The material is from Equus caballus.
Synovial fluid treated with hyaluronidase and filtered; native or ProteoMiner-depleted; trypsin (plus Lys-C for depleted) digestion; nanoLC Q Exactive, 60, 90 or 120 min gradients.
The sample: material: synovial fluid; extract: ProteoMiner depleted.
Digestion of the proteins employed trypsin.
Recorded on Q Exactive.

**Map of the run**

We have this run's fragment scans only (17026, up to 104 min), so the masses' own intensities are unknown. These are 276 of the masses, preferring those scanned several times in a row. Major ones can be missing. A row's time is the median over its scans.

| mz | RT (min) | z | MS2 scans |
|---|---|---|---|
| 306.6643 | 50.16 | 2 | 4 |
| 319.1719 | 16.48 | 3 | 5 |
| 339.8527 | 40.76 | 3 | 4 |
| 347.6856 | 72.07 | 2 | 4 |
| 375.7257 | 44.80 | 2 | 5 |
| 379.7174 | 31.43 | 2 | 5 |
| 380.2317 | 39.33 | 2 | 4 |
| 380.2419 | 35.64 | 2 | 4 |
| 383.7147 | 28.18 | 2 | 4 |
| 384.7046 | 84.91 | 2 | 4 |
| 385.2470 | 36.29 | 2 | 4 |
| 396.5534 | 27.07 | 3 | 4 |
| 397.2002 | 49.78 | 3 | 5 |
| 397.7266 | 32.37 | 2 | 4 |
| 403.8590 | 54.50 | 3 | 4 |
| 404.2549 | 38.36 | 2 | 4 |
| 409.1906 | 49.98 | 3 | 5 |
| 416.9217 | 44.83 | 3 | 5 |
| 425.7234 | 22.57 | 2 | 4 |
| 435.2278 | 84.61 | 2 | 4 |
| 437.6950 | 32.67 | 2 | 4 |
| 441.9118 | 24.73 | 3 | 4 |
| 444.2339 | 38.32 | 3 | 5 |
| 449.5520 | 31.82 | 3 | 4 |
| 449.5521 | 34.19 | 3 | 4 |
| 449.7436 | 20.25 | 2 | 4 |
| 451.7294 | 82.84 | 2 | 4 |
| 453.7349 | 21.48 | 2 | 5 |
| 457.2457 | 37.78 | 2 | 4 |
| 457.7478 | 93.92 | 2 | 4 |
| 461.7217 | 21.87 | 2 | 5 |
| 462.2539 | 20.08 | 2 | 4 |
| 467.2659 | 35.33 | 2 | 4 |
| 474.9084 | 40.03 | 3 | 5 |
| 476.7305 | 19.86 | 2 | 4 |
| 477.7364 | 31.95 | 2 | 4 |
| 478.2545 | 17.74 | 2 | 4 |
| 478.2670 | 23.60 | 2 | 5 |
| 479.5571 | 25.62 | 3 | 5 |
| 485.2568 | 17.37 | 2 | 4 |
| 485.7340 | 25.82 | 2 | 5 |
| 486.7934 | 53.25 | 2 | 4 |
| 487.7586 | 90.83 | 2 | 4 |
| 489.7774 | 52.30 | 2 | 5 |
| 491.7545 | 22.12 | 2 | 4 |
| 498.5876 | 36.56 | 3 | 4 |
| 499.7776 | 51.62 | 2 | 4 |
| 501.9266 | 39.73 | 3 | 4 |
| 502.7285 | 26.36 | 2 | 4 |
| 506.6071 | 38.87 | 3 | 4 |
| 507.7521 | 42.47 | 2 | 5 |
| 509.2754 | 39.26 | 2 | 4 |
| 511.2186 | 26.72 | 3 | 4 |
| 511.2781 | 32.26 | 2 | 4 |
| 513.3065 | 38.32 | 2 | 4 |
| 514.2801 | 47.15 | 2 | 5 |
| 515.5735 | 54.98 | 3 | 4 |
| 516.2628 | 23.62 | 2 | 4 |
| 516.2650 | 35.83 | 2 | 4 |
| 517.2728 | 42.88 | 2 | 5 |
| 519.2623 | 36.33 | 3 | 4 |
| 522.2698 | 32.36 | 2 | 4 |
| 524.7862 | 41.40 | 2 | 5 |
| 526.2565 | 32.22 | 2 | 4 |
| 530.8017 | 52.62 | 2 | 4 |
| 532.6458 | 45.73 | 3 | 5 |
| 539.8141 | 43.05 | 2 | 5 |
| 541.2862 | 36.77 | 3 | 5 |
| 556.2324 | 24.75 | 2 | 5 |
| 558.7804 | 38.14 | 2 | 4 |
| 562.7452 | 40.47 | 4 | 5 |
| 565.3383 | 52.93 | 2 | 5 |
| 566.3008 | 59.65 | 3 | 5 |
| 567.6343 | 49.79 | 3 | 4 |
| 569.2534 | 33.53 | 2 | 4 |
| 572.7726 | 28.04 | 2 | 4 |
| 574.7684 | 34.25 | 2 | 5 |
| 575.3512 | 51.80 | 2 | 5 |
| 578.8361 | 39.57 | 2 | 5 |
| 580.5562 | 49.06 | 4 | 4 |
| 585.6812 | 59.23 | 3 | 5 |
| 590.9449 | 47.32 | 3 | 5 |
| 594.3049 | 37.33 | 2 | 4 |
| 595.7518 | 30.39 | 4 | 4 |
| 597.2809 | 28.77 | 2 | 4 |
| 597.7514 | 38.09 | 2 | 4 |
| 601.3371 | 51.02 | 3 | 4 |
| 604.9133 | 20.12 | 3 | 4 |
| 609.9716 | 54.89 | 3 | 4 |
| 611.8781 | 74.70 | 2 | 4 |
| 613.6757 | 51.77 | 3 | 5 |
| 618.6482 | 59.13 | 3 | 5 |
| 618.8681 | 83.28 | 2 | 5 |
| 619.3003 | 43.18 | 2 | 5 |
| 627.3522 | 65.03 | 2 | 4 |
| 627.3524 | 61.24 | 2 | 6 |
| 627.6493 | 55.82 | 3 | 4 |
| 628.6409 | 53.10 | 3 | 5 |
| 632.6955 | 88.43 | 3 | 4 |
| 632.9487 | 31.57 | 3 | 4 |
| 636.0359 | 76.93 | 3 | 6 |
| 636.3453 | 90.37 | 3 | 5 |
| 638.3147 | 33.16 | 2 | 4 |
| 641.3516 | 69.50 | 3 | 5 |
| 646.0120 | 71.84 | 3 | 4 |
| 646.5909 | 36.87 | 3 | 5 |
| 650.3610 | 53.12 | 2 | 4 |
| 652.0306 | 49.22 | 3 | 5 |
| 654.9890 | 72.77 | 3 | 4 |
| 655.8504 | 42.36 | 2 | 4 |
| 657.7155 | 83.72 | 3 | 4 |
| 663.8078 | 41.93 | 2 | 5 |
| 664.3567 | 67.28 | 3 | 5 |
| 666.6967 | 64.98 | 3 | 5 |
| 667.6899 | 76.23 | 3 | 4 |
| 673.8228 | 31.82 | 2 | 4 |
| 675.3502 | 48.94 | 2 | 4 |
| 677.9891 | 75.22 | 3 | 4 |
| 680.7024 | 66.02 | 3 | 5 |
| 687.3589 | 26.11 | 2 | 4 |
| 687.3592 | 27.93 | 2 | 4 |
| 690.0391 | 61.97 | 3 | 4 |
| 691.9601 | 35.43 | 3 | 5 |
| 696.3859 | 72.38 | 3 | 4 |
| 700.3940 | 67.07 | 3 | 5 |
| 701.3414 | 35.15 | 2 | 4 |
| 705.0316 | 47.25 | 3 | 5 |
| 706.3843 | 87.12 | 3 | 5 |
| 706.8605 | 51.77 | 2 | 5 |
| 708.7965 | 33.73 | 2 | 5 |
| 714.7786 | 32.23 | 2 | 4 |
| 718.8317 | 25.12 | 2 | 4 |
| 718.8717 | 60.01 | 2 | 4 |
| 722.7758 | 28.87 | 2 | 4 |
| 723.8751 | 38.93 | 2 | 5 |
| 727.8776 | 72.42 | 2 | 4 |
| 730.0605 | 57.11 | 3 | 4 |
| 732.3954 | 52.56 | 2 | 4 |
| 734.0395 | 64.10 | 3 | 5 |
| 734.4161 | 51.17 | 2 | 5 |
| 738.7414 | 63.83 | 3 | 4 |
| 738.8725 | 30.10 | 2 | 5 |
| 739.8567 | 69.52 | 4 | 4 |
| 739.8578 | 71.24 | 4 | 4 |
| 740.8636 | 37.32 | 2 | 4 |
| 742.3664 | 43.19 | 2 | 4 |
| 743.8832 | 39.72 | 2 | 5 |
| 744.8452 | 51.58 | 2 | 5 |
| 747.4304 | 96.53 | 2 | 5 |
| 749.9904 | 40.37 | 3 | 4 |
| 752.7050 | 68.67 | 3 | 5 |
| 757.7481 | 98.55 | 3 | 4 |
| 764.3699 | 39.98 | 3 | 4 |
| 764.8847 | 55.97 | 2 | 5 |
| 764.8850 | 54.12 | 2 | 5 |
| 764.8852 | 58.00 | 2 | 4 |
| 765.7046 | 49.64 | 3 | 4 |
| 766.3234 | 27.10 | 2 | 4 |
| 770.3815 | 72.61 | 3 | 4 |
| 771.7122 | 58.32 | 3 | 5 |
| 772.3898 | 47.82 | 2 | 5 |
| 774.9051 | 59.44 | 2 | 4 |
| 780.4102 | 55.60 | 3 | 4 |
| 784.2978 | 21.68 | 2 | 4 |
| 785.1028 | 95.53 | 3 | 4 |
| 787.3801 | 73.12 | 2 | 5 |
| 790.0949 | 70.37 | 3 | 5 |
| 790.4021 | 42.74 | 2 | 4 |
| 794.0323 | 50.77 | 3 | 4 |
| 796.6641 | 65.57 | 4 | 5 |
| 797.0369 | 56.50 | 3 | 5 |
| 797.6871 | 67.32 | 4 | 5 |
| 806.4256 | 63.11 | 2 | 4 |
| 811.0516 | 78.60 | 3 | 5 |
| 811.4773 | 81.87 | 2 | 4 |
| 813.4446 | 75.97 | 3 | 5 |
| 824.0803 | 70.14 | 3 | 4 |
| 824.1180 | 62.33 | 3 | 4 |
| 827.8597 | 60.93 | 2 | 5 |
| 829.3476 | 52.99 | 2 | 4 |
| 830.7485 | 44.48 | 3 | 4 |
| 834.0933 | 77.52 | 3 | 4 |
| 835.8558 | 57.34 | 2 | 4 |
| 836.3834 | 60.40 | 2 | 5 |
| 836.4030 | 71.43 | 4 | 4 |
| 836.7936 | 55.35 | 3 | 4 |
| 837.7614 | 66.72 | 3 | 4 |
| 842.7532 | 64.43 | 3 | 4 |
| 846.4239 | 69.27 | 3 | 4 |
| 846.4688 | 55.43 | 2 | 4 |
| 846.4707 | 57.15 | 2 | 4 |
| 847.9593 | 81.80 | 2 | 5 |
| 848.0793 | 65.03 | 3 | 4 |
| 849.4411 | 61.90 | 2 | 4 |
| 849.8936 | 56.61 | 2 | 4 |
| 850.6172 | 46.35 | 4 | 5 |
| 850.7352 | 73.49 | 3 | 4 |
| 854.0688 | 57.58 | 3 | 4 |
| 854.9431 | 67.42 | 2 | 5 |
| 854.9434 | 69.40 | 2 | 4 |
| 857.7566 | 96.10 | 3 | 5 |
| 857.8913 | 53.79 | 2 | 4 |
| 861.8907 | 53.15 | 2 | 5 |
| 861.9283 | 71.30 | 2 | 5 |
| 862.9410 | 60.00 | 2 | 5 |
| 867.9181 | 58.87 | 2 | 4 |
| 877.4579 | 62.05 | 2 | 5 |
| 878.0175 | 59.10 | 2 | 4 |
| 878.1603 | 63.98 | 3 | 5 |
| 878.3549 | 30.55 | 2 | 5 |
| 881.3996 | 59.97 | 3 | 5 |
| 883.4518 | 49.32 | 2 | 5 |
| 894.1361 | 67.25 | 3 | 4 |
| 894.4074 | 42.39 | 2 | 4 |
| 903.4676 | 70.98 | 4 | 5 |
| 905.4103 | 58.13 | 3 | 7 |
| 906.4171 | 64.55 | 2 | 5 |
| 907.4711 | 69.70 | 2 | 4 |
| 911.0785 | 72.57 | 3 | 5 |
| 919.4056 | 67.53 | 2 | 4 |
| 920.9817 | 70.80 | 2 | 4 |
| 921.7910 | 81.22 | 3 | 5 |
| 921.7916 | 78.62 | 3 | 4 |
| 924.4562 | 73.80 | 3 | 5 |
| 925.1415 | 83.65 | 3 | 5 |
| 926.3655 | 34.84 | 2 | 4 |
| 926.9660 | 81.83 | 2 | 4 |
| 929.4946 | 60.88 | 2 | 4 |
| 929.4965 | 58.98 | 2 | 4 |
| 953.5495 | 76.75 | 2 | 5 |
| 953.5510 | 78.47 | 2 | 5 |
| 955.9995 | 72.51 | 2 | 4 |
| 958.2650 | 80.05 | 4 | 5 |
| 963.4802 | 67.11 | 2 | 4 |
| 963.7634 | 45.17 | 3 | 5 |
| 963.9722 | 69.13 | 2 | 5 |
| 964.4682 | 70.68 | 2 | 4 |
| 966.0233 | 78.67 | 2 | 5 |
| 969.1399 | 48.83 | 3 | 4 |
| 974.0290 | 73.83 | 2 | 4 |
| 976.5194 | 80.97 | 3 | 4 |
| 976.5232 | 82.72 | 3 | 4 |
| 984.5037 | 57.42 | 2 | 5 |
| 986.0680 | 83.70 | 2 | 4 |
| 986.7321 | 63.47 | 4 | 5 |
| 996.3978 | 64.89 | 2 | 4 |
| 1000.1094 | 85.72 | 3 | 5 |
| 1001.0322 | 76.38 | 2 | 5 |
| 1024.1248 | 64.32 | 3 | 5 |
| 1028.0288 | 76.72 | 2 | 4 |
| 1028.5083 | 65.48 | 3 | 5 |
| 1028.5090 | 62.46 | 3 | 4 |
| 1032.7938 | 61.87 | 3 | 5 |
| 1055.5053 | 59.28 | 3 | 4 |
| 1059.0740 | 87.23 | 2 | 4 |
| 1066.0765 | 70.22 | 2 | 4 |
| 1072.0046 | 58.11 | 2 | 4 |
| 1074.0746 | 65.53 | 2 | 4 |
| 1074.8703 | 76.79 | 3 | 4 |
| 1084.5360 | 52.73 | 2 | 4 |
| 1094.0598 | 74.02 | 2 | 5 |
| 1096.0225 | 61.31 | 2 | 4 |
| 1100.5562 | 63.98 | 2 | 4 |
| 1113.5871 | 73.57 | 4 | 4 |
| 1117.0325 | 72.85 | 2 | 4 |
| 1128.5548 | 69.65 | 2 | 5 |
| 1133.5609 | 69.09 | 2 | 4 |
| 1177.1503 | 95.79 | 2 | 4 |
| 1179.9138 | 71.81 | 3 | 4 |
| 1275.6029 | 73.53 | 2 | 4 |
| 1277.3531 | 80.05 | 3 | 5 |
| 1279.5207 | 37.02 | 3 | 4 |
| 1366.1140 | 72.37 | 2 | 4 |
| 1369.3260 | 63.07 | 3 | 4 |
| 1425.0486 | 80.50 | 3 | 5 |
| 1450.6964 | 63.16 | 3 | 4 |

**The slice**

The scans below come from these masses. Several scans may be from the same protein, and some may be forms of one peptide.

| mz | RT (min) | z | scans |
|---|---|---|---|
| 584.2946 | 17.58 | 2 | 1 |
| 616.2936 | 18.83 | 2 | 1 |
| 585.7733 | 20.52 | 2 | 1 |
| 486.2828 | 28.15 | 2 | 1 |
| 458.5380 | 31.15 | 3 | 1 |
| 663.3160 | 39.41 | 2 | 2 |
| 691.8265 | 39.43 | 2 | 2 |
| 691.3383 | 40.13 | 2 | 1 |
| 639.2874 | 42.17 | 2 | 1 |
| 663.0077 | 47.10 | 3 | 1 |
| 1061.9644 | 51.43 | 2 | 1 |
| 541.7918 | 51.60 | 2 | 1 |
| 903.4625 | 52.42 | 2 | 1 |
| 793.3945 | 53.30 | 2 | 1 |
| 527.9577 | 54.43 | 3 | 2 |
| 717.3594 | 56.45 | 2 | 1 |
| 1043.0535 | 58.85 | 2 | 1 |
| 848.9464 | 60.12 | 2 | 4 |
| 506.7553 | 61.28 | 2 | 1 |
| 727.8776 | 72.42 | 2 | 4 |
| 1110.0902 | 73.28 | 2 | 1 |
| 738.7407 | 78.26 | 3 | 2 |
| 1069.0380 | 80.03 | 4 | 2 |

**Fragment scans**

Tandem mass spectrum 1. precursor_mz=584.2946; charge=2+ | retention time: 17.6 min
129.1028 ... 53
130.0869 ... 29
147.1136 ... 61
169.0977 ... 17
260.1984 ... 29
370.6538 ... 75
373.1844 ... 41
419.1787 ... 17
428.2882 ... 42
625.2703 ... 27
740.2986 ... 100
Annotation:
740.2986 b6
370.6538 b6^2+
147.1136 y1
129.1028 y1-H2O
428.2882 y4
373.1844 b3
260.1984 y2
130.0869 y1-NH3
625.2703 b5
169.0977 int. PA
419.1787 b7^2+
ID: RTDHDDPALK (99%)
Protein: Cartilage intermediate layer protein 2 (CILP2, F7CCP9)

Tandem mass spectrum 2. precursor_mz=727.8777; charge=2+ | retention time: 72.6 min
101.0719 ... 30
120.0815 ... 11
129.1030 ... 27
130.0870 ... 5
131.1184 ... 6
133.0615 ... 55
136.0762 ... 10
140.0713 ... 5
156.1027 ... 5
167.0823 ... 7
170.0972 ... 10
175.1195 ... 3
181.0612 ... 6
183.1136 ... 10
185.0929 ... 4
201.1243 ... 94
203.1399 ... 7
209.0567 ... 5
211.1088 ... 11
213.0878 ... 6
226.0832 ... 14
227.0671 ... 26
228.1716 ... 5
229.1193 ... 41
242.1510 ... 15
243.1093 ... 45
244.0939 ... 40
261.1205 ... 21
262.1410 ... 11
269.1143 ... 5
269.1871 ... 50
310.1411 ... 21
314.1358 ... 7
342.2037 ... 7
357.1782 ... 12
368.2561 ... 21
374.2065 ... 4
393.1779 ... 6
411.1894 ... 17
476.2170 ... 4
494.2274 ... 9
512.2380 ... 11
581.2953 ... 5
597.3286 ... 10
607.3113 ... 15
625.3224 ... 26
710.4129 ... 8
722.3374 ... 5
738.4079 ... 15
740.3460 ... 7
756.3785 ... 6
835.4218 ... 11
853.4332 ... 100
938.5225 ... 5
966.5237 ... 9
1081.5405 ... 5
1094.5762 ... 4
Annotation:
853.4332 b8
201.1243 a2
133.0615 y1
243.1093 y2-H2O
229.1193 b2
244.0939 y2-NH3
101.0719 immonium Q
625.3224 int. PPDTTL
310.1411 int. PPD
261.1205 y2
411.1894 int. PPDT
242.1510 int. LQ
357.1782 y3-NH3
835.4218 b8-H2O
512.2380 int. PPDTT
211.1088 b2-H2O
966.5237 b9
342.2037 int. LLD
314.1358 int. PDT
740.3460 b7
213.0878 int. PD
1081.5405 b10
722.3374 b7-H2O
938.5225 a9
185.0929 int. PD-CO
374.2065 y3
ID: DLPPDTTLLDLQN (99%)
Protein: Decorin (DCN, O46542)

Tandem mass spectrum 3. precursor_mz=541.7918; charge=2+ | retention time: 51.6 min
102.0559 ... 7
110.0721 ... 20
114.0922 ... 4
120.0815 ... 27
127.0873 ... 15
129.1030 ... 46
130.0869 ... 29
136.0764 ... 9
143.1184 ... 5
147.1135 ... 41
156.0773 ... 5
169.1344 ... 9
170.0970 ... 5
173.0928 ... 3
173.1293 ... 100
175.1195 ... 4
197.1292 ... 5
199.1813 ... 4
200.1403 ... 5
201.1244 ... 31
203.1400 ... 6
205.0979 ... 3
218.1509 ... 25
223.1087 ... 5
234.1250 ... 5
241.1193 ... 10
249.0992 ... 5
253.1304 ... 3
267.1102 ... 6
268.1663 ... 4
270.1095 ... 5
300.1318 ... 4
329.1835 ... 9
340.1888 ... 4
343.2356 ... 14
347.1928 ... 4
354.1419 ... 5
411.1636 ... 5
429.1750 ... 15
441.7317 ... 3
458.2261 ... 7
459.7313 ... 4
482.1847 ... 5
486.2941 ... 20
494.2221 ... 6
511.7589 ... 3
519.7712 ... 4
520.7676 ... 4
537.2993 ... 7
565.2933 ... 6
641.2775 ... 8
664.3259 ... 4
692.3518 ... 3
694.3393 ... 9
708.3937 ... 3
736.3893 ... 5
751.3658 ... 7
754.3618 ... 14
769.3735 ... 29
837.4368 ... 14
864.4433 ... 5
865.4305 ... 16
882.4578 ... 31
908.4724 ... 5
Annotation:
173.1293 a2
129.1030 y1-H2O
147.1135 y1
882.4578 y8
201.1244 b2
769.3735 y7
130.0869 y1-NH3
218.1509 y2
865.4305 b8
837.4368 a8
329.1835 y3-H2O
694.3393 y6-H2O
102.0559 immonium E
751.3658 y7-H2O
200.1403 y2-H2O
864.4433 y8-H2O
736.3893 b7
347.1928 y3
441.7317 y8^2+
708.3937 a7
ID: SLLGTLEEAK with a sodium ion in place of a proton (+21.982 Da) (unlocalised) (90%)
Protein: Clusterin (CLU, Q29482)

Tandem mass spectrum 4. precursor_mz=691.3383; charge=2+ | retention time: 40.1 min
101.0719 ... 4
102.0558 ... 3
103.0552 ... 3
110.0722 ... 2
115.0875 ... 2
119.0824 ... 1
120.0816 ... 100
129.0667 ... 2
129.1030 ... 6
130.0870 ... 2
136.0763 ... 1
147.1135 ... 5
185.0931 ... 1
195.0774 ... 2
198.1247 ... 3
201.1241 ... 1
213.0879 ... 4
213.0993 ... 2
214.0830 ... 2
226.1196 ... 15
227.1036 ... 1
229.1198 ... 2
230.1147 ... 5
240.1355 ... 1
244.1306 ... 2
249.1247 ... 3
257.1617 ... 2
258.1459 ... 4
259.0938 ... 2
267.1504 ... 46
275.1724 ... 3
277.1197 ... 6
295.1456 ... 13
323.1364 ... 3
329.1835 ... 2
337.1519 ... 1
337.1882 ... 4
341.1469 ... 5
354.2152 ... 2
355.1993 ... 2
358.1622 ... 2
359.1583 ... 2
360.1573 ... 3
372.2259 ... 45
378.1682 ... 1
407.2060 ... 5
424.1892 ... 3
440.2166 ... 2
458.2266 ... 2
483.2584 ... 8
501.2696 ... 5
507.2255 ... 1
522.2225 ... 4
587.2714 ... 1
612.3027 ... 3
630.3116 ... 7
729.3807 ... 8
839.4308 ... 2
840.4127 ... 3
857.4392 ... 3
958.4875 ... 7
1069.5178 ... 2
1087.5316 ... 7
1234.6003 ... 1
Annotation:
120.0816 immonium F
267.1504 a2
372.2259 y3
226.1196 int. PQ
295.1456 b2
729.3807 y6
483.2584 y4-H2O
958.4875 y8
630.3116 y5
1087.5316 y9
129.1030 y1-H2O
277.1197 int. FE
501.2696 y4
147.1135 y1
341.1469 int. ETQ-H2O
230.1147 int. TQ
101.0719 immonium Q
258.1459 y2-NH3
249.1247 int. FE-CO
275.1724 y2
102.0558 immonium E
360.1573 int. FET-H2O
198.1247 int. PQ-CO
857.4392 y7
424.1892 b3
840.4127 y7-NH3
612.3027 y5-H2O
257.1617 y2-H2O
1069.5178 y9-H2O
130.0870 y1-NH3
359.1583 int. ETQ
354.2152 y3-H2O
329.1835 int. TQV
259.0938 int. EE
458.2266 int. ETQV
229.1198 int. VE
358.1622 int. VEE
355.1993 y3-NH3
839.4308 y7-H2O
1234.6003 y10
201.1241 int. VE-CO
378.1682 int. FET
227.1036 int. EP
507.2255 b4-H2O
ID: FFETQVEEPQK (99%)
Protein: Fetuin B (FETUB, F6RRV1)

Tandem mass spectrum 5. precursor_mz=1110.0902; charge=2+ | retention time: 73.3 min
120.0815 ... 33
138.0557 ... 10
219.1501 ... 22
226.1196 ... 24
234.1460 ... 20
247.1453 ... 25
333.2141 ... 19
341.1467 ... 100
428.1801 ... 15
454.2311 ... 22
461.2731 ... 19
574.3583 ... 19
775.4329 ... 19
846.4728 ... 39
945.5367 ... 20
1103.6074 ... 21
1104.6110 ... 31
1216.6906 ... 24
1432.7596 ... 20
Annotation:
341.1467 int. PGAD
846.4728 y8
120.0815 immonium F
247.1453 b2
1216.6906 y12
226.1196 int. PGA
454.2311 int. PGADL
219.1501 a2
1103.6074 y11
234.1460 y2
1432.7596 y14
945.5367 y9
775.4329 y7
461.2731 y4
333.2141 y3
574.3583 y5
ID: VFSPGADLSELSAVASNLQVSK (99%)
Protein: Serpin family A member 10 (SERPINA10, A0A5F5Q4D2)

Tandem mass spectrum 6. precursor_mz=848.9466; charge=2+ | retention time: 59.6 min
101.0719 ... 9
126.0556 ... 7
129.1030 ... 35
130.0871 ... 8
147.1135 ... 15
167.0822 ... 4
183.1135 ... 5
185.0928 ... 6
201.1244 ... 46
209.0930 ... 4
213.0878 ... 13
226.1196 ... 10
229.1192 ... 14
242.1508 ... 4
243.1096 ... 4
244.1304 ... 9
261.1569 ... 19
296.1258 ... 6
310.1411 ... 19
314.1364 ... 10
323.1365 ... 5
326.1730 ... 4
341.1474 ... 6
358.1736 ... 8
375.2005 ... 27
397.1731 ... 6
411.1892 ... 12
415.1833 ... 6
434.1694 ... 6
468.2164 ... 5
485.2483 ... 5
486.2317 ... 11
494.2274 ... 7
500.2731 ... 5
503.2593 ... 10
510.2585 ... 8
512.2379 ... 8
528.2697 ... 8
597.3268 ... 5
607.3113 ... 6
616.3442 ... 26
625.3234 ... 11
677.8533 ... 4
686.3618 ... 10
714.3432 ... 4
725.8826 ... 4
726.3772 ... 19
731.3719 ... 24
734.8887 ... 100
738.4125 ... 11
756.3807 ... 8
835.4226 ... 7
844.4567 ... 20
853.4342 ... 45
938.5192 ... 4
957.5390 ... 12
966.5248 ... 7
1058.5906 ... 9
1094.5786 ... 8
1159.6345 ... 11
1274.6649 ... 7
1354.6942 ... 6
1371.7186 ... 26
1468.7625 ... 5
Relative to scan 2, this peptide measures about 242.14 Da heavier. Shared peaks include scan 2's b2, b8 and b9. Shifted by that mass: scan 2's y1 to 375.2005 (y3 here), y2 to 503.2593 (y4 here), y3 to 616.3442 (y5 here).
Annotation:
734.8887 y13^2+
201.1244 a2
853.4342 b8
129.1030 y1-H2O
375.2005 y3
616.3442 y5
1371.7186 y12
731.3719 y6
844.4567 y7
310.1411 int. PPD
261.1569 y2
726.3772 y13-NH3^2+
147.1135 y1
229.1192 b2
213.0878 int. PD
411.1892 int. PPDT
957.5390 y8
625.3234 int. PPDTTL
1159.6345 y10
486.2317 y4-NH3
686.3618 y12^2+
314.1364 int. PDT
503.2593 y4
244.1304 y2-NH3
101.0719 immonium Q
1058.5906 y9
358.1736 y3-NH3
130.0871 y1-NH3
512.2379 int. PPDTT
528.2697 int. PDTTL
1274.6649 y11
835.4226 b8-H2O
966.5248 b9
296.1258 int. PDT-H2O
1354.6942 y12-NH3
415.1833 int. PDTT
185.0928 int. PD-CO
1468.7625 y13
485.2483 y4-H2O
677.8533 y12-NH3^2+
938.5192 a9
725.8826 y13-H2O^2+
243.1096 int. QN
326.1730 b3
242.1508 int. LQ
714.3432 y6-NH3
ID: DLPPDTTLLDLQNNK (99%)
Protein: Decorin (DCN, O46542)

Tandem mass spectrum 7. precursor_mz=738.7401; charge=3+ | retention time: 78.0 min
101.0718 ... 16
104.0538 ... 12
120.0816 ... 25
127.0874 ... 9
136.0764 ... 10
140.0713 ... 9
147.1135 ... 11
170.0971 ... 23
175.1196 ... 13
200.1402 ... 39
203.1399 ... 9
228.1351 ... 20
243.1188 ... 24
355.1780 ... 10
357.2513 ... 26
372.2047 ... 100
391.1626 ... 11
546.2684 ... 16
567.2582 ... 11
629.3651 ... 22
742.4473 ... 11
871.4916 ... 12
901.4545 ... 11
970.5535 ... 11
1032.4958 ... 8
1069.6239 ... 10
Annotation:
200.1402 a2
357.2513 y3
120.0816 immonium F
629.3651 y6
228.1351 b2
101.0718 a1
546.2684 b5
104.0538 immonium M
871.4916 y8
147.1135 y1
970.5535 y9
901.4545 b8
742.4473 y7
1069.6239 y10
1032.4958 b9
ID: [Carbamidomethyl]-AVFNGLNQMIVVELGTNPLK (70%)
Protein: Decorin (DCN, O46542), if the peptide is right

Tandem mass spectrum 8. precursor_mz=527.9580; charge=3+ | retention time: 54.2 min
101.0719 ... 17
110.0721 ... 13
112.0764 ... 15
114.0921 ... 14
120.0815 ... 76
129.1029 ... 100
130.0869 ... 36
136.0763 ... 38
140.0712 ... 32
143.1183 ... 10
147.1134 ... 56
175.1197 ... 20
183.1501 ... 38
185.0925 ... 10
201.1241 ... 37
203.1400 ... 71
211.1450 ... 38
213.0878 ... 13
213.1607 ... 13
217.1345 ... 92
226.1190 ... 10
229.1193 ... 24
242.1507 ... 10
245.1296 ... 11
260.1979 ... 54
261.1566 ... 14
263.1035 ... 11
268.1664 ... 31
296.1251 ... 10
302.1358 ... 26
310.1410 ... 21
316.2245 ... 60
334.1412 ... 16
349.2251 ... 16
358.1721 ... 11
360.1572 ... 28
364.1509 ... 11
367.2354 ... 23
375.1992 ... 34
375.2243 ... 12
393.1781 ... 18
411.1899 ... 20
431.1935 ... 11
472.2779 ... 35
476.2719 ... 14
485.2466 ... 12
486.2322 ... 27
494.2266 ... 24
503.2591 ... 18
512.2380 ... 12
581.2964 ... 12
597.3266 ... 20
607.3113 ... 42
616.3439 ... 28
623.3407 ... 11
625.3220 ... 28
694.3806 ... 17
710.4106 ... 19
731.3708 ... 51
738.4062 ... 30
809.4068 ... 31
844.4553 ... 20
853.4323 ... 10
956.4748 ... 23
Compared with scan 6, this peptide measures about 115.03 Da lighter. The peaks in common include that scan's y1, y2, y3, y4, y5, y6 and y7. Moved by the same mass: that scan's b3 to 211.1450 (b2 here), b8 to 738.4062 (b7 here).
Annotation:
129.1029 y1-H2O
147.1134 y1
731.3708 y6
607.3113 b6-H2O
183.1501 a2
211.1450 b2
130.0869 y1-NH3
375.1992 y3
738.4062 b7
625.3220 b6
616.3439 y5
486.2322 y4-NH3
310.1410 int. PPD
844.4553 y7
411.1899 int. PPDT
597.3266 a6
710.4106 a7
503.2591 y4
101.0719 immonium Q
261.1566 y2
485.2466 y4-H2O
512.2380 int. PPDTT
358.1721 y3-NH3
ID: LPPDTTLLDLQNNK (99%)
Protein: Decorin (DCN, O46542)

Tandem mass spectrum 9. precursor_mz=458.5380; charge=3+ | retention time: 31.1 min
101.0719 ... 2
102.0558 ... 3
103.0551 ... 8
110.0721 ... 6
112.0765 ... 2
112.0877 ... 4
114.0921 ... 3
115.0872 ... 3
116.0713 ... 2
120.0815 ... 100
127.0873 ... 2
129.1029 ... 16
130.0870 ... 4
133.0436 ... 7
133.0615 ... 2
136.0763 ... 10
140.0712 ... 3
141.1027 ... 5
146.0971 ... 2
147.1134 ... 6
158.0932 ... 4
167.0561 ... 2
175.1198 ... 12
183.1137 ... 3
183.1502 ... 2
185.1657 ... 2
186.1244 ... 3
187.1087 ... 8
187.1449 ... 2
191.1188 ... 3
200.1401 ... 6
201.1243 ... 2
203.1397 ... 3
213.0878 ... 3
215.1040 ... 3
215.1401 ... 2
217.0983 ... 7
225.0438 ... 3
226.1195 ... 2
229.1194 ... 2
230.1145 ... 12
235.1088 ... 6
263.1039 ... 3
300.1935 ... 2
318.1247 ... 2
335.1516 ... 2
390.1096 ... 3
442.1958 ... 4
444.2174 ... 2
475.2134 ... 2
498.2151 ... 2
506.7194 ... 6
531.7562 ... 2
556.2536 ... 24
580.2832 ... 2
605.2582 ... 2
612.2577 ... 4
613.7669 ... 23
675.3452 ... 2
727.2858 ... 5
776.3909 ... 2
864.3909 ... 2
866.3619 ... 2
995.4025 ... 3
Annotation:
120.0815 immonium F
556.2536 y8^2+
613.7669 y9^2+
175.1198 y1
136.0763 immonium Y
187.1087 int. DV-CO
133.0436 immonium C(cam)
235.1088 a2
506.7194 y7^2+
727.2858 y5
442.1958 y6^2+
612.2577 y4
112.0877 immonium R-NH3
158.0932 y1-NH3
102.0558 immonium E
263.1039 b2
995.4025 y7-NH3
215.1040 int. DV
318.1247 y2-NH3
335.1516 y2
201.1243 int. VE-CO
498.2151 y3
866.3619 y6-NH3
605.2582 y9-NH3^2+
229.1194 int. VE
ID: FDVERDNYC[Carbamidomethyl]R (99%)
Protein: Procollagen C-endopeptidase enhancer 2 (PCOLCE2, A0A5F5PKQ8)

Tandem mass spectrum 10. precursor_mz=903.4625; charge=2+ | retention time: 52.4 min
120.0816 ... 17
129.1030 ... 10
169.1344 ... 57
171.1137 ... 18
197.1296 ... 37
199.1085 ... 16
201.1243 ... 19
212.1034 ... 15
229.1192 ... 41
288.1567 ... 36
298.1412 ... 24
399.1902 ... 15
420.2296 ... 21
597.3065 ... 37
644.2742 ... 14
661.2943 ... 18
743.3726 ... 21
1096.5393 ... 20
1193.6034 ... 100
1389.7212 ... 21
Annotation:
1193.6034 y11
169.1344 int. PV-CO
229.1192 b2
197.1296 int. PV
597.3065 y11^2+
288.1567 a3
298.1412 b3-H2O
420.2296 y3
1389.7212 y13
1096.5393 y10
201.1243 a2
171.1137 int. TP-CO
199.1085 int. TP
399.1902 b4-H2O
212.1034 int. PGG
129.1030 y1-H2O
ID: IDSTPVPGGTYNALC[Carbamidomethyl]IK (90%)
Protein: Sushi domain containing 5 (SUSD5, A0A9L0R1M5)

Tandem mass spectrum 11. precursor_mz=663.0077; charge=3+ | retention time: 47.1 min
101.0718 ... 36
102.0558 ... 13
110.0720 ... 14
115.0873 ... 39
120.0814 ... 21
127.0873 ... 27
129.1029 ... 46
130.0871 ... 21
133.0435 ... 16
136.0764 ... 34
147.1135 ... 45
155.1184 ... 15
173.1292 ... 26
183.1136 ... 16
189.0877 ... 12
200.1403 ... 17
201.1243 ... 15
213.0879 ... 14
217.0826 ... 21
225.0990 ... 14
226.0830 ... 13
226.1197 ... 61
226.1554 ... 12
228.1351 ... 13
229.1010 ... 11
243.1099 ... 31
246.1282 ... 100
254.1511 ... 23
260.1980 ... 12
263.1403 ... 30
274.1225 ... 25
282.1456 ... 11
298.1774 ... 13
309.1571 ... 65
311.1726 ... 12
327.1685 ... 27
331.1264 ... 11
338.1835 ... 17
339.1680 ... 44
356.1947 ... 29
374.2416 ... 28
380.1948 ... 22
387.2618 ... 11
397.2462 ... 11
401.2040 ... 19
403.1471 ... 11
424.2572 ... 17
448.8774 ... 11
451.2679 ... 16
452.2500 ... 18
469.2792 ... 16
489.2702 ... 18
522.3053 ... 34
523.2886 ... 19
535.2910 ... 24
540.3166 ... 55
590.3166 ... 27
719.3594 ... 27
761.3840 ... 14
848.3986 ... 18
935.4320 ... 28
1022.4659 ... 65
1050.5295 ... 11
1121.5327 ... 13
Annotation:
309.1571 int. PQT-H2O
1022.4659 y9
226.1197 int. PQ
540.3166 b5
129.1029 y1-H2O
147.1135 y1
339.1680 b3-NH3
101.0718 a1
522.3053 b5-H2O
243.1099 b2
356.1947 b3
374.2416 y3
935.4320 y8
590.3166 y5
327.1685 int. PQT
719.3594 y6
173.1292 int. TV-CO
217.0826 int. SE
130.0871 y1-NH3
523.2886 b5-NH3
848.3986 y7
452.2500 b4-NH3
489.2702 y4
200.1403 int. NL-CO
338.1835 b3-H2O
451.2679 b4-H2O
469.2792 b4
183.1136 int. TV-H2O
201.1243 int. TV
225.0990 b2-H2O
228.1351 int. NL
226.0830 b2-NH3
102.0558 immonium E
1121.5327 y10
260.1980 y2
189.0877 int. SE-CO
331.1264 int. TDN
ID: QNLLAPQTVSSEETDNLK (99%)
Protein: Secreted phosphoprotein 1 (SPP1, F7AYC1)

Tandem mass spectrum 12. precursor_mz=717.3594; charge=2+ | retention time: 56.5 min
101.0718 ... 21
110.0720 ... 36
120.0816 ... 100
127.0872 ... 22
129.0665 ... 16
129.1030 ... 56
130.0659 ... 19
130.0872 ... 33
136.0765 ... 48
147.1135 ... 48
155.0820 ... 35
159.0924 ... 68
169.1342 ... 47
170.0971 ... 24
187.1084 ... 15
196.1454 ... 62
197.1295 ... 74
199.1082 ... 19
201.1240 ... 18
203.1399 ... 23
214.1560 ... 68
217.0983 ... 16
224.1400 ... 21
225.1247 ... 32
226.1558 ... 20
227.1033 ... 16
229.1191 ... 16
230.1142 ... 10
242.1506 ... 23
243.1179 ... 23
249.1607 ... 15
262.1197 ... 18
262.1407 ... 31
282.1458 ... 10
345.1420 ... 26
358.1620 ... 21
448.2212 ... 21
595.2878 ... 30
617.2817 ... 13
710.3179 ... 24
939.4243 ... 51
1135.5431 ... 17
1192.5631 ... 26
Annotation:
120.0816 immonium F
197.1295 int. PV
159.0924 immonium W
214.1560 a2
129.1030 y1-H2O
939.4243 y7
147.1135 y1
169.1342 int. PV-CO
155.0820 int. GP
130.0872 y1-NH3
225.1247 b2-NH3
262.1407 y2
595.2878 y4
345.1420 int. TQD
1192.5631 y10
710.3179 y5
242.1506 b2
127.0872 int. GP-CO
224.1400 b2-H2O
448.2212 y3
101.0718 a1
201.1240 int. VT
1135.5431 y9
230.1142 int. TQ
282.1458 b3-NH3
ID: QLGPVTQDFWDK (99%)
Protein: Apolipoprotein A-I (APOA1, A0A9L0RR06)

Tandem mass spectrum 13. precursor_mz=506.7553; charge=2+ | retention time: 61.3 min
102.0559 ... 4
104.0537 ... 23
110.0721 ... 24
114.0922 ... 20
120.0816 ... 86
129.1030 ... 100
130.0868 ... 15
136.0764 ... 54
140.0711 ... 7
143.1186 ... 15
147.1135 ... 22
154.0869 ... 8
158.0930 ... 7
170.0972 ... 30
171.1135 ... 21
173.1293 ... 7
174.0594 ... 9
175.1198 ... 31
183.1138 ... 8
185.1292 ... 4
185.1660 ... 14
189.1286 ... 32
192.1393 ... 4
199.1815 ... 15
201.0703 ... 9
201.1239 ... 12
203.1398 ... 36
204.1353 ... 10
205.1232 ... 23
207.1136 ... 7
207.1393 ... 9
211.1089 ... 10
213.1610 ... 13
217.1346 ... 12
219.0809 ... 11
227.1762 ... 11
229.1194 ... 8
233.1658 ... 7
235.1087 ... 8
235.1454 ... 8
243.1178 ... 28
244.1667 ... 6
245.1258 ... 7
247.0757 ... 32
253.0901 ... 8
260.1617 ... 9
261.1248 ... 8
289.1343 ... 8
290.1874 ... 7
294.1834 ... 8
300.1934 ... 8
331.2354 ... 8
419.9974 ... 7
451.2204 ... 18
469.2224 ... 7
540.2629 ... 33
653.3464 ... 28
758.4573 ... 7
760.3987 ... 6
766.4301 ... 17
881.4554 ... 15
Annotation:
136.0764 immonium Y
540.2629 y4
247.0757 b2
175.1198 y1
653.3464 y5
104.0537 immonium M
766.4301 y6
881.4554 y7
219.0809 a2
289.1343 y2-NH3
469.2224 y3
158.0930 y1-NH3
ID: MDILAYMR (99%)
Protein: Glutathione peroxidase (GPX3, A0A9L0SW24)

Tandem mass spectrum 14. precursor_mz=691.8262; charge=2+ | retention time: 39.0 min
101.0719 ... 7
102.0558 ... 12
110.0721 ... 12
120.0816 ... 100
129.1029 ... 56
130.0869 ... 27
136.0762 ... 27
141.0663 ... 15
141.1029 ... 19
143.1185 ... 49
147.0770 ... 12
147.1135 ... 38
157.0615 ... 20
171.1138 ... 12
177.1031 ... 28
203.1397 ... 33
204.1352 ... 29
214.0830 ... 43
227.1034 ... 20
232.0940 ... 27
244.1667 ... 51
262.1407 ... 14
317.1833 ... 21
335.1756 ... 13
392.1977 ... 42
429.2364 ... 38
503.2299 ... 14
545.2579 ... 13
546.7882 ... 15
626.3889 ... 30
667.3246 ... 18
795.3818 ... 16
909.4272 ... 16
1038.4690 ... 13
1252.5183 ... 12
Annotation:
120.0816 immonium F
129.1029 y1-H2O
143.1185 int. GI-CO
214.0830 b3-H2O
392.1977 y3
147.1135 y1
130.0869 y1-NH3
232.0940 b3
157.0615 b2-H2O
667.3246 y5
909.4272 y8
795.3818 y7
503.2299 y4-NH3
335.1756 y2
1038.4690 y9
171.1138 int. GI
147.0770 a2
102.0558 immonium E
101.0719 immonium Q
ID: SSGIENGAFQGM[Carbamidomethyl]K (70%)
Protein: Decorin (DCN, O46542), if the peptide is right

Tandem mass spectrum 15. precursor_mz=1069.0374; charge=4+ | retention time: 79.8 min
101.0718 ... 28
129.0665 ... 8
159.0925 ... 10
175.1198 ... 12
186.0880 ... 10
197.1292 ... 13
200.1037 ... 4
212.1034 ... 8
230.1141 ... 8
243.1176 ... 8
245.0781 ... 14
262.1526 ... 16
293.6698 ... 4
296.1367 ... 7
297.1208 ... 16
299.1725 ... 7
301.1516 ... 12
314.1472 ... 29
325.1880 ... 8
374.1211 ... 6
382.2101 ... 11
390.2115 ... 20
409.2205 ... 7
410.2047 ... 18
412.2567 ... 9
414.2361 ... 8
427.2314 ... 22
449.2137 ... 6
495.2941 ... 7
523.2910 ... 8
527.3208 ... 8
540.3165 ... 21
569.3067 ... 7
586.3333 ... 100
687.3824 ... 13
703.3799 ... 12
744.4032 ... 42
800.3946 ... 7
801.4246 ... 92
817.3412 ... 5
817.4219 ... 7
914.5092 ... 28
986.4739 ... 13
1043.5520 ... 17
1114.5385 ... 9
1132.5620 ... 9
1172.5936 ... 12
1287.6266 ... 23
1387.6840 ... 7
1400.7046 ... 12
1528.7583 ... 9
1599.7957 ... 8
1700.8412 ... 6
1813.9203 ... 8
Annotation:
586.3333 y5
801.4246 y8
744.4032 y7
314.1472 b3
101.0718 a1
914.5092 y9
1287.6266 y12
427.2314 b4
540.3165 b5
390.2115 y3
410.2047 b4-NH3
1043.5520 y10
262.1526 y2
297.1208 b3-NH3
245.0781 int. DE
986.4739 b8-NH3
197.1292 int. PV
687.3824 y6
1400.7046 y13
301.1516 int. TAQ
175.1198 y1
1172.5936 y11
703.3799 b6
159.0925 immonium W
186.0880 b2
1528.7583 y14
412.2567 int. GQII
1114.5385 b9-NH3
523.2910 b5-NH3
212.1034 int. TQ-H2O
230.1141 int. TQ
1599.7957 y15
1813.9203 y17
414.2361 int. LTAQ
129.0665 int. GA
325.1880 int. PVQ
299.1725 int. GQI
569.3067 y5-NH3
817.4219 b7
1387.6840 b12
409.2205 b4-H2O
296.1367 b3-H2O
1700.8412 y16
374.1211 int. DEE
200.1037 int. AQ
293.6698 y5^2+
ID: QGQIIYNWQGAQSTQDEVAASAILTAQLDEELGGTPVQSR (99%)
Protein: Gelsolin (GSN, Q28372)

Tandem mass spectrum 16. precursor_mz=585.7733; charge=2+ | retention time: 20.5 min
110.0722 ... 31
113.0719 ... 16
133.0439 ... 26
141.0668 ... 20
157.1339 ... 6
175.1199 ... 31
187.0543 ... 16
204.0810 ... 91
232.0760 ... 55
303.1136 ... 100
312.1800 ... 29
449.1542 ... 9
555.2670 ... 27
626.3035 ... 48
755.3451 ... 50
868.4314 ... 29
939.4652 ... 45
Annotation:
303.1136 b3
204.0810 a2
232.0760 b2
755.3451 y7
626.3035 y6
939.4652 y9
175.1199 y1
110.0722 immonium H
312.1800 y2
868.4314 y8
555.2670 y5
133.0439 a1
ID: C[Carbamidomethyl]AALEAGGEHR (99%)
Protein: Endosialin (CD248, A0A3Q2HA78)

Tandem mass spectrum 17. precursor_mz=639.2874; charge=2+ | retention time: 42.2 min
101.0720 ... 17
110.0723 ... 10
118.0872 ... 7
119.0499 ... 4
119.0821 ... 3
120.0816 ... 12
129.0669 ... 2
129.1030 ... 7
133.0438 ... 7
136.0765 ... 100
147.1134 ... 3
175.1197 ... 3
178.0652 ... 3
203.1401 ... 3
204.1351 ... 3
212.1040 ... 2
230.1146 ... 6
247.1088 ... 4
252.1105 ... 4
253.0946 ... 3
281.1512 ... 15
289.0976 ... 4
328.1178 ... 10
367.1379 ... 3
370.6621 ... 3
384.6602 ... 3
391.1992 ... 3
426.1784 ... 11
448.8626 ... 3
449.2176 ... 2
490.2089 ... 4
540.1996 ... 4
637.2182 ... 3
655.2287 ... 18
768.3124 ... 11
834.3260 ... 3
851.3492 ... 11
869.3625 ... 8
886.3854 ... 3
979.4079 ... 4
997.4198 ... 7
Annotation:
136.0765 immonium Y
655.2287 b5
101.0720 immonium Q
281.1512 y2
426.1784 b7-H2O^2+
768.3124 b6
851.3492 b7-H2O
328.1178 b5^2+
110.0723 immonium H
869.3625 b7
133.0438 a1
118.0872 y1
997.4198 b8
230.1146 int. TQ
289.0976 b2
490.2089 b8-H2O^2+
252.1105 int. NH
540.1996 b4
979.4079 b8-H2O
637.2182 b5-H2O
391.1992 y3-H2O
367.1379 int. NHD
384.6602 b6^2+
253.0946 int. HD
212.1040 int. TQ-H2O
ID: C[Carbamidomethyl]QNHDLTQYV (99%)
Protein: lysozyme (LYZ, F7CU94)

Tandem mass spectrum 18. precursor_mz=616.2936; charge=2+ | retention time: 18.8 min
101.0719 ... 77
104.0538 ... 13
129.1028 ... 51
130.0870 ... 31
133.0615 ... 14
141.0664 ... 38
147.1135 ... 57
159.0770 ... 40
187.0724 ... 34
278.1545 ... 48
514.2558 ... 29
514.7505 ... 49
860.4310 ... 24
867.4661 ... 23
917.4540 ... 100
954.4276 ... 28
Annotation:
917.4540 y8
101.0719 immonium Q
147.1135 y1
129.1028 y1-H2O
514.7505 y9-NH3^2+
278.1545 y2
159.0770 a2
187.0724 b2
130.0870 y1-NH3
514.2558 y9-H2O^2+
954.4276 b9
860.4310 y7
104.0538 immonium M
ID: ADQGAERPEMK (99%)
Protein: Complement factor I (CFI, A0A9L0RE17)

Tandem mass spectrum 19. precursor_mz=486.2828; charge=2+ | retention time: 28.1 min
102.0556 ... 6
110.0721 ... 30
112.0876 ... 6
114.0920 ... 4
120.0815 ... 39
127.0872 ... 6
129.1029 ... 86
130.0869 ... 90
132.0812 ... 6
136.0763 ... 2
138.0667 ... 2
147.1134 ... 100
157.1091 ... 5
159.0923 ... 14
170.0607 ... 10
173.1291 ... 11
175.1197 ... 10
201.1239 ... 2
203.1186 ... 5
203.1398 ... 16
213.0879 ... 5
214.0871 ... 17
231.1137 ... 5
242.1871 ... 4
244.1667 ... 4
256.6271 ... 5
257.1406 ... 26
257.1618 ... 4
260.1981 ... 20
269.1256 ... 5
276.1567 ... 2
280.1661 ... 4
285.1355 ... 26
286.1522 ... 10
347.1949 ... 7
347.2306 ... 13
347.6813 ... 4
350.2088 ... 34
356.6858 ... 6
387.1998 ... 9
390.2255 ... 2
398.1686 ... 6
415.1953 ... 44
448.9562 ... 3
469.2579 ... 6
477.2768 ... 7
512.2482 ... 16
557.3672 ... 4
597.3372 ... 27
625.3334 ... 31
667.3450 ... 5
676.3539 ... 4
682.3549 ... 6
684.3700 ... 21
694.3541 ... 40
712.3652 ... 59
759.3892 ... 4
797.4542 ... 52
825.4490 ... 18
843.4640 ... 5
Annotation:
147.1134 y1
130.0869 y1-NH3
129.1029 y1-H2O
712.3652 b6
797.4542 a7
415.1953 b3
694.3541 b6-H2O
625.3334 b5
597.3372 a5
684.3700 a6
260.1981 y2
825.4490 b7
512.2482 b4
347.2306 y3
173.1291 int. LS-CO
286.1522 b2
387.1998 a3
477.2768 p-H2O^2+
102.0556 immonium E
112.0876 immonium R-NH3
398.1686 b3-NH3
356.6858 b6^2+
269.1256 b2-NH3
256.6271 b4^2+
242.1871 y2-H2O
347.6813 b6-H2O^2+
557.3672 y5
201.1239 int. LS
ID: REEPLSLK (99%)
Protein: Fibrinogen beta chain (FGB, F6PH38)

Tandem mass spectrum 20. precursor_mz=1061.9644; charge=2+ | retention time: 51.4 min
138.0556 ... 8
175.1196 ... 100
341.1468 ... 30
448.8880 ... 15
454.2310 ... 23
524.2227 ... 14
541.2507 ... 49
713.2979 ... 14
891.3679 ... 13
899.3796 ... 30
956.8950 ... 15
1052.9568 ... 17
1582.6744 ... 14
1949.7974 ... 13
Annotation:
175.1196 y1
541.2507 y4
341.1468 int. PDQ
899.3796 y15^2+
454.2310 b4
1052.9568 p-H2O^2+
956.8950 y16^2+
524.2227 y4-NH3
1582.6744 b14
713.2979 y6
ID: LPDQLPMTEFSEGDNHDR plus a sodium ion in place of a proton (+21.982 Da), site not determined (40%)
Protein: Clusterin (CLU, Q29482), if the peptide is right

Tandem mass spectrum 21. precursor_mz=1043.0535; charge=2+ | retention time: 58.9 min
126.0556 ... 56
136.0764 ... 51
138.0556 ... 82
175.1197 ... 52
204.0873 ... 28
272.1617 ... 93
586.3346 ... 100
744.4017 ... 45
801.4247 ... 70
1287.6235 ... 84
Relative to scan 15, the neutral mass is about 2188.03 Da lighter. The peaks in common include scan 15's y1, y5, y7, y8 and y12.
Annotation:
586.3346 y5
272.1617 b3
1287.6235 y12
801.4247 y8
175.1197 y1
744.4017 y7
ID: SAILTAQLDEELGGTPVQSR (90%)
Protein: Gelsolin (GSN, Q28372)

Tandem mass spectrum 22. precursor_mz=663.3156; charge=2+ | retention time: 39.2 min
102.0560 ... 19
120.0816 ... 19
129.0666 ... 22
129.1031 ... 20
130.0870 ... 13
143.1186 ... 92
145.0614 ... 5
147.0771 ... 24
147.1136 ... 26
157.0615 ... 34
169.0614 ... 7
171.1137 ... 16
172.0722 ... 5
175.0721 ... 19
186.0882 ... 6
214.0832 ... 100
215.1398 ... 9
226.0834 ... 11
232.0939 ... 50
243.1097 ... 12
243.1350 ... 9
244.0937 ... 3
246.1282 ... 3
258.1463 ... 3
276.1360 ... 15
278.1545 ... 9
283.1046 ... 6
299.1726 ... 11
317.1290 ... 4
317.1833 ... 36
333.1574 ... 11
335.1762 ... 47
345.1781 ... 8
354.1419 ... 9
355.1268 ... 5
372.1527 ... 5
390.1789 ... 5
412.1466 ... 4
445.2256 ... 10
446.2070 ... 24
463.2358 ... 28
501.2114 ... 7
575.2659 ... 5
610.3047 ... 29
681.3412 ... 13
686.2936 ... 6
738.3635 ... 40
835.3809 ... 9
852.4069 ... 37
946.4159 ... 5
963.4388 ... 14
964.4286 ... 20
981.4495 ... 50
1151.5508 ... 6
Annotation:
214.0832 b3-H2O
143.1186 int. GI-CO
981.4495 y9
232.0939 b3
335.1762 y3
738.3635 y7
852.4069 y8
317.1833 a4
157.0615 b2-H2O
610.3047 y5
463.2358 y4
147.1136 y1
147.0771 a2
446.2070 y4-NH3
129.0666 int. GA
129.1031 y1-H2O
964.4286 y9-NH3
175.0721 b2
120.0816 immonium F
102.0560 immonium E
171.1137 int. GI
276.1360 int. FQ
963.4388 y9-H2O
681.3412 y6
130.0870 y1-NH3
243.1097 int. NGA
333.1574 int. FQG
226.0834 int. EN-H2O
445.2256 y4-H2O
278.1545 y2
835.3809 y8-NH3
243.1350 int. IE
215.1398 int. IE-CO
345.1781 b4
186.0882 int. QG
1151.5508 y11
145.0614 int. SG
172.0722 int. NG
390.1789 int. NGAF
372.1527 int. ENGA
317.1290 int. QGM
258.1463 int. SGI
244.0937 int. EN
ID: SSGIENGAFQGMK (99%)
Protein: Decorin (DCN, O46542)

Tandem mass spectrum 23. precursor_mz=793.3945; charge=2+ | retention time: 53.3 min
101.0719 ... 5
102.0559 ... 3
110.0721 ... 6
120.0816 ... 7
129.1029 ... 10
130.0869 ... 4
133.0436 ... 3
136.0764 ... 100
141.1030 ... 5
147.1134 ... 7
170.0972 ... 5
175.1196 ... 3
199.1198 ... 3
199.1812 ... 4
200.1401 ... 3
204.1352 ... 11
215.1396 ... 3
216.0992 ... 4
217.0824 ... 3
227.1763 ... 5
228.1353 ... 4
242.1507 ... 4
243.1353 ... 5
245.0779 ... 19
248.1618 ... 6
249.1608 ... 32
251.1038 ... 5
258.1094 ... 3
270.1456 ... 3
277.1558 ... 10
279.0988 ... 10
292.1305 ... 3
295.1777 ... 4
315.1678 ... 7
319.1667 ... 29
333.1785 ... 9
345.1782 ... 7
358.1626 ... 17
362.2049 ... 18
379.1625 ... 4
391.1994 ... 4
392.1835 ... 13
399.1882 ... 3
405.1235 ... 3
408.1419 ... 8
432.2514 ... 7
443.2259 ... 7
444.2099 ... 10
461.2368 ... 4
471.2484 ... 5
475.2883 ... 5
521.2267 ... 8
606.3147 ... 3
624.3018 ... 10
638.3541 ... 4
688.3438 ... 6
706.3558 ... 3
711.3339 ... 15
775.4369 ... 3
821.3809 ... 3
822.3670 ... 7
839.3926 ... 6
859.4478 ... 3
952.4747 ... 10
Annotation:
136.0764 immonium Y
249.1608 a2
245.0779 int. DE
358.1626 int. DEL
711.3339 y5
392.1835 b3
952.4747 y7
624.3018 y4
129.1029 y1-H2O
444.2099 y3-NH3
277.1558 b2
279.0988 int. YD
333.1785 y2
521.2267 b4
408.1419 int. YDE
822.3670 y6-NH3
315.1678 y2-H2O
147.1134 y1
443.2259 y3-H2O
839.3926 y6
243.1353 int. EL
227.1763 int. LL
471.2484 int. DELL
101.0719 immonium Q
251.1038 int. SY
216.0992 int. QS
199.1812 int. LL-CO
130.0869 y1-NH3
379.1625 int. QSY
461.2368 y3
242.1507 int. LQ
215.1396 int. EL-CO
292.1305 int. YQ
217.0824 int. DE-CO
821.3809 y6-H2O
102.0559 immonium E
ID: LYDELLQSYQE[Carbamidomethyl]K (75%)
Protein: Clusterin (CLU, Q29482), if the peptide is right

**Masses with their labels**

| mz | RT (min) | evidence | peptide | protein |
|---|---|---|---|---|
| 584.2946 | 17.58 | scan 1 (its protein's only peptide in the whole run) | RTDHDDPALK | CILP2 (rests on one peptide) |
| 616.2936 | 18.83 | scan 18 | ADQGAERPEMK | CFI |
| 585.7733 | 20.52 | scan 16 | C[Carbamidomethyl]AALEAGGEHR | CD248 |
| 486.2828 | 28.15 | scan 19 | REEPLSLK | FGB |
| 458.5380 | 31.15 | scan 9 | FDVERDNYC[Carbamidomethyl]R | PCOLCE2 |
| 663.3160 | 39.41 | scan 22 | SSGIENGAFQGMK | DCN |
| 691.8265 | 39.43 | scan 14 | SSGIENGAFQGM[Carbamidomethyl]K (uncertain) | DCN, if the peptide is right |
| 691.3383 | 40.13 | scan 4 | FFETQVEEPQK | FETUB |
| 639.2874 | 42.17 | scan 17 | C[Carbamidomethyl]QNHDLTQYV | LYZ |
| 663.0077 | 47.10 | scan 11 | QNLLAPQTVSSEETDNLK | SPP1 |
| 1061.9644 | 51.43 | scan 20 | LPDQLPMTEFSEGDNHDR plus a sodium ion in place of a proton (+21.982 Da), site not determined (only a guess) | CLU, if the peptide is right |
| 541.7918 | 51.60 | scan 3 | SLLGTLEEAK with a sodium ion in place of a proton (+21.982 Da); the site is not settled | CLU |
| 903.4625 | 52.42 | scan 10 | IDSTPVPGGTYNALC[Carbamidomethyl]IK | SUSD5 |
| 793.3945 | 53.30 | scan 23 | LYDELLQSYQE[Carbamidomethyl]K (uncertain) | CLU, if the peptide is right |
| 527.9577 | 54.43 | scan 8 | LPPDTTLLDLQNNK | DCN |
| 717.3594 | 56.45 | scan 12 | QLGPVTQDFWDK | APOA1 |
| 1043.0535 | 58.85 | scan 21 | SAILTAQLDEELGGTPVQSR | GSN |
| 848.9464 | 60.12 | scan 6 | DLPPDTTLLDLQNNK | DCN |
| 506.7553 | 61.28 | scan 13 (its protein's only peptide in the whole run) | MDILAYMR | GPX3 (rests on one peptide) |
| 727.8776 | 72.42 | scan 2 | DLPPDTTLLDLQN | DCN |
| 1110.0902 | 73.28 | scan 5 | VFSPGADLSELSAVASNLQVSK | SERPINA10 |
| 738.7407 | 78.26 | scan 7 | [Carbamidomethyl]-AVFNGLNQMIVVELGTNPLK (uncertain) | DCN, if the peptide is right |
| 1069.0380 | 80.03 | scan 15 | QGQIIYNWQGAQSTQDEVAASAILTAQLDEELGGTPVQSR | GSN |

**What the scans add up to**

- Scans 2, 6, 8 and 22: 4 peptides of Decorin (DCN, O46542). These scans cover residues 79-93 and 189-201 of its 360 residues. Scans 7 and 14 may belong here too.
- Scans 15 and 21: 2 peptides of Gelsolin (GSN, Q28372). These scans cover residues 435-474 of its 731 residues.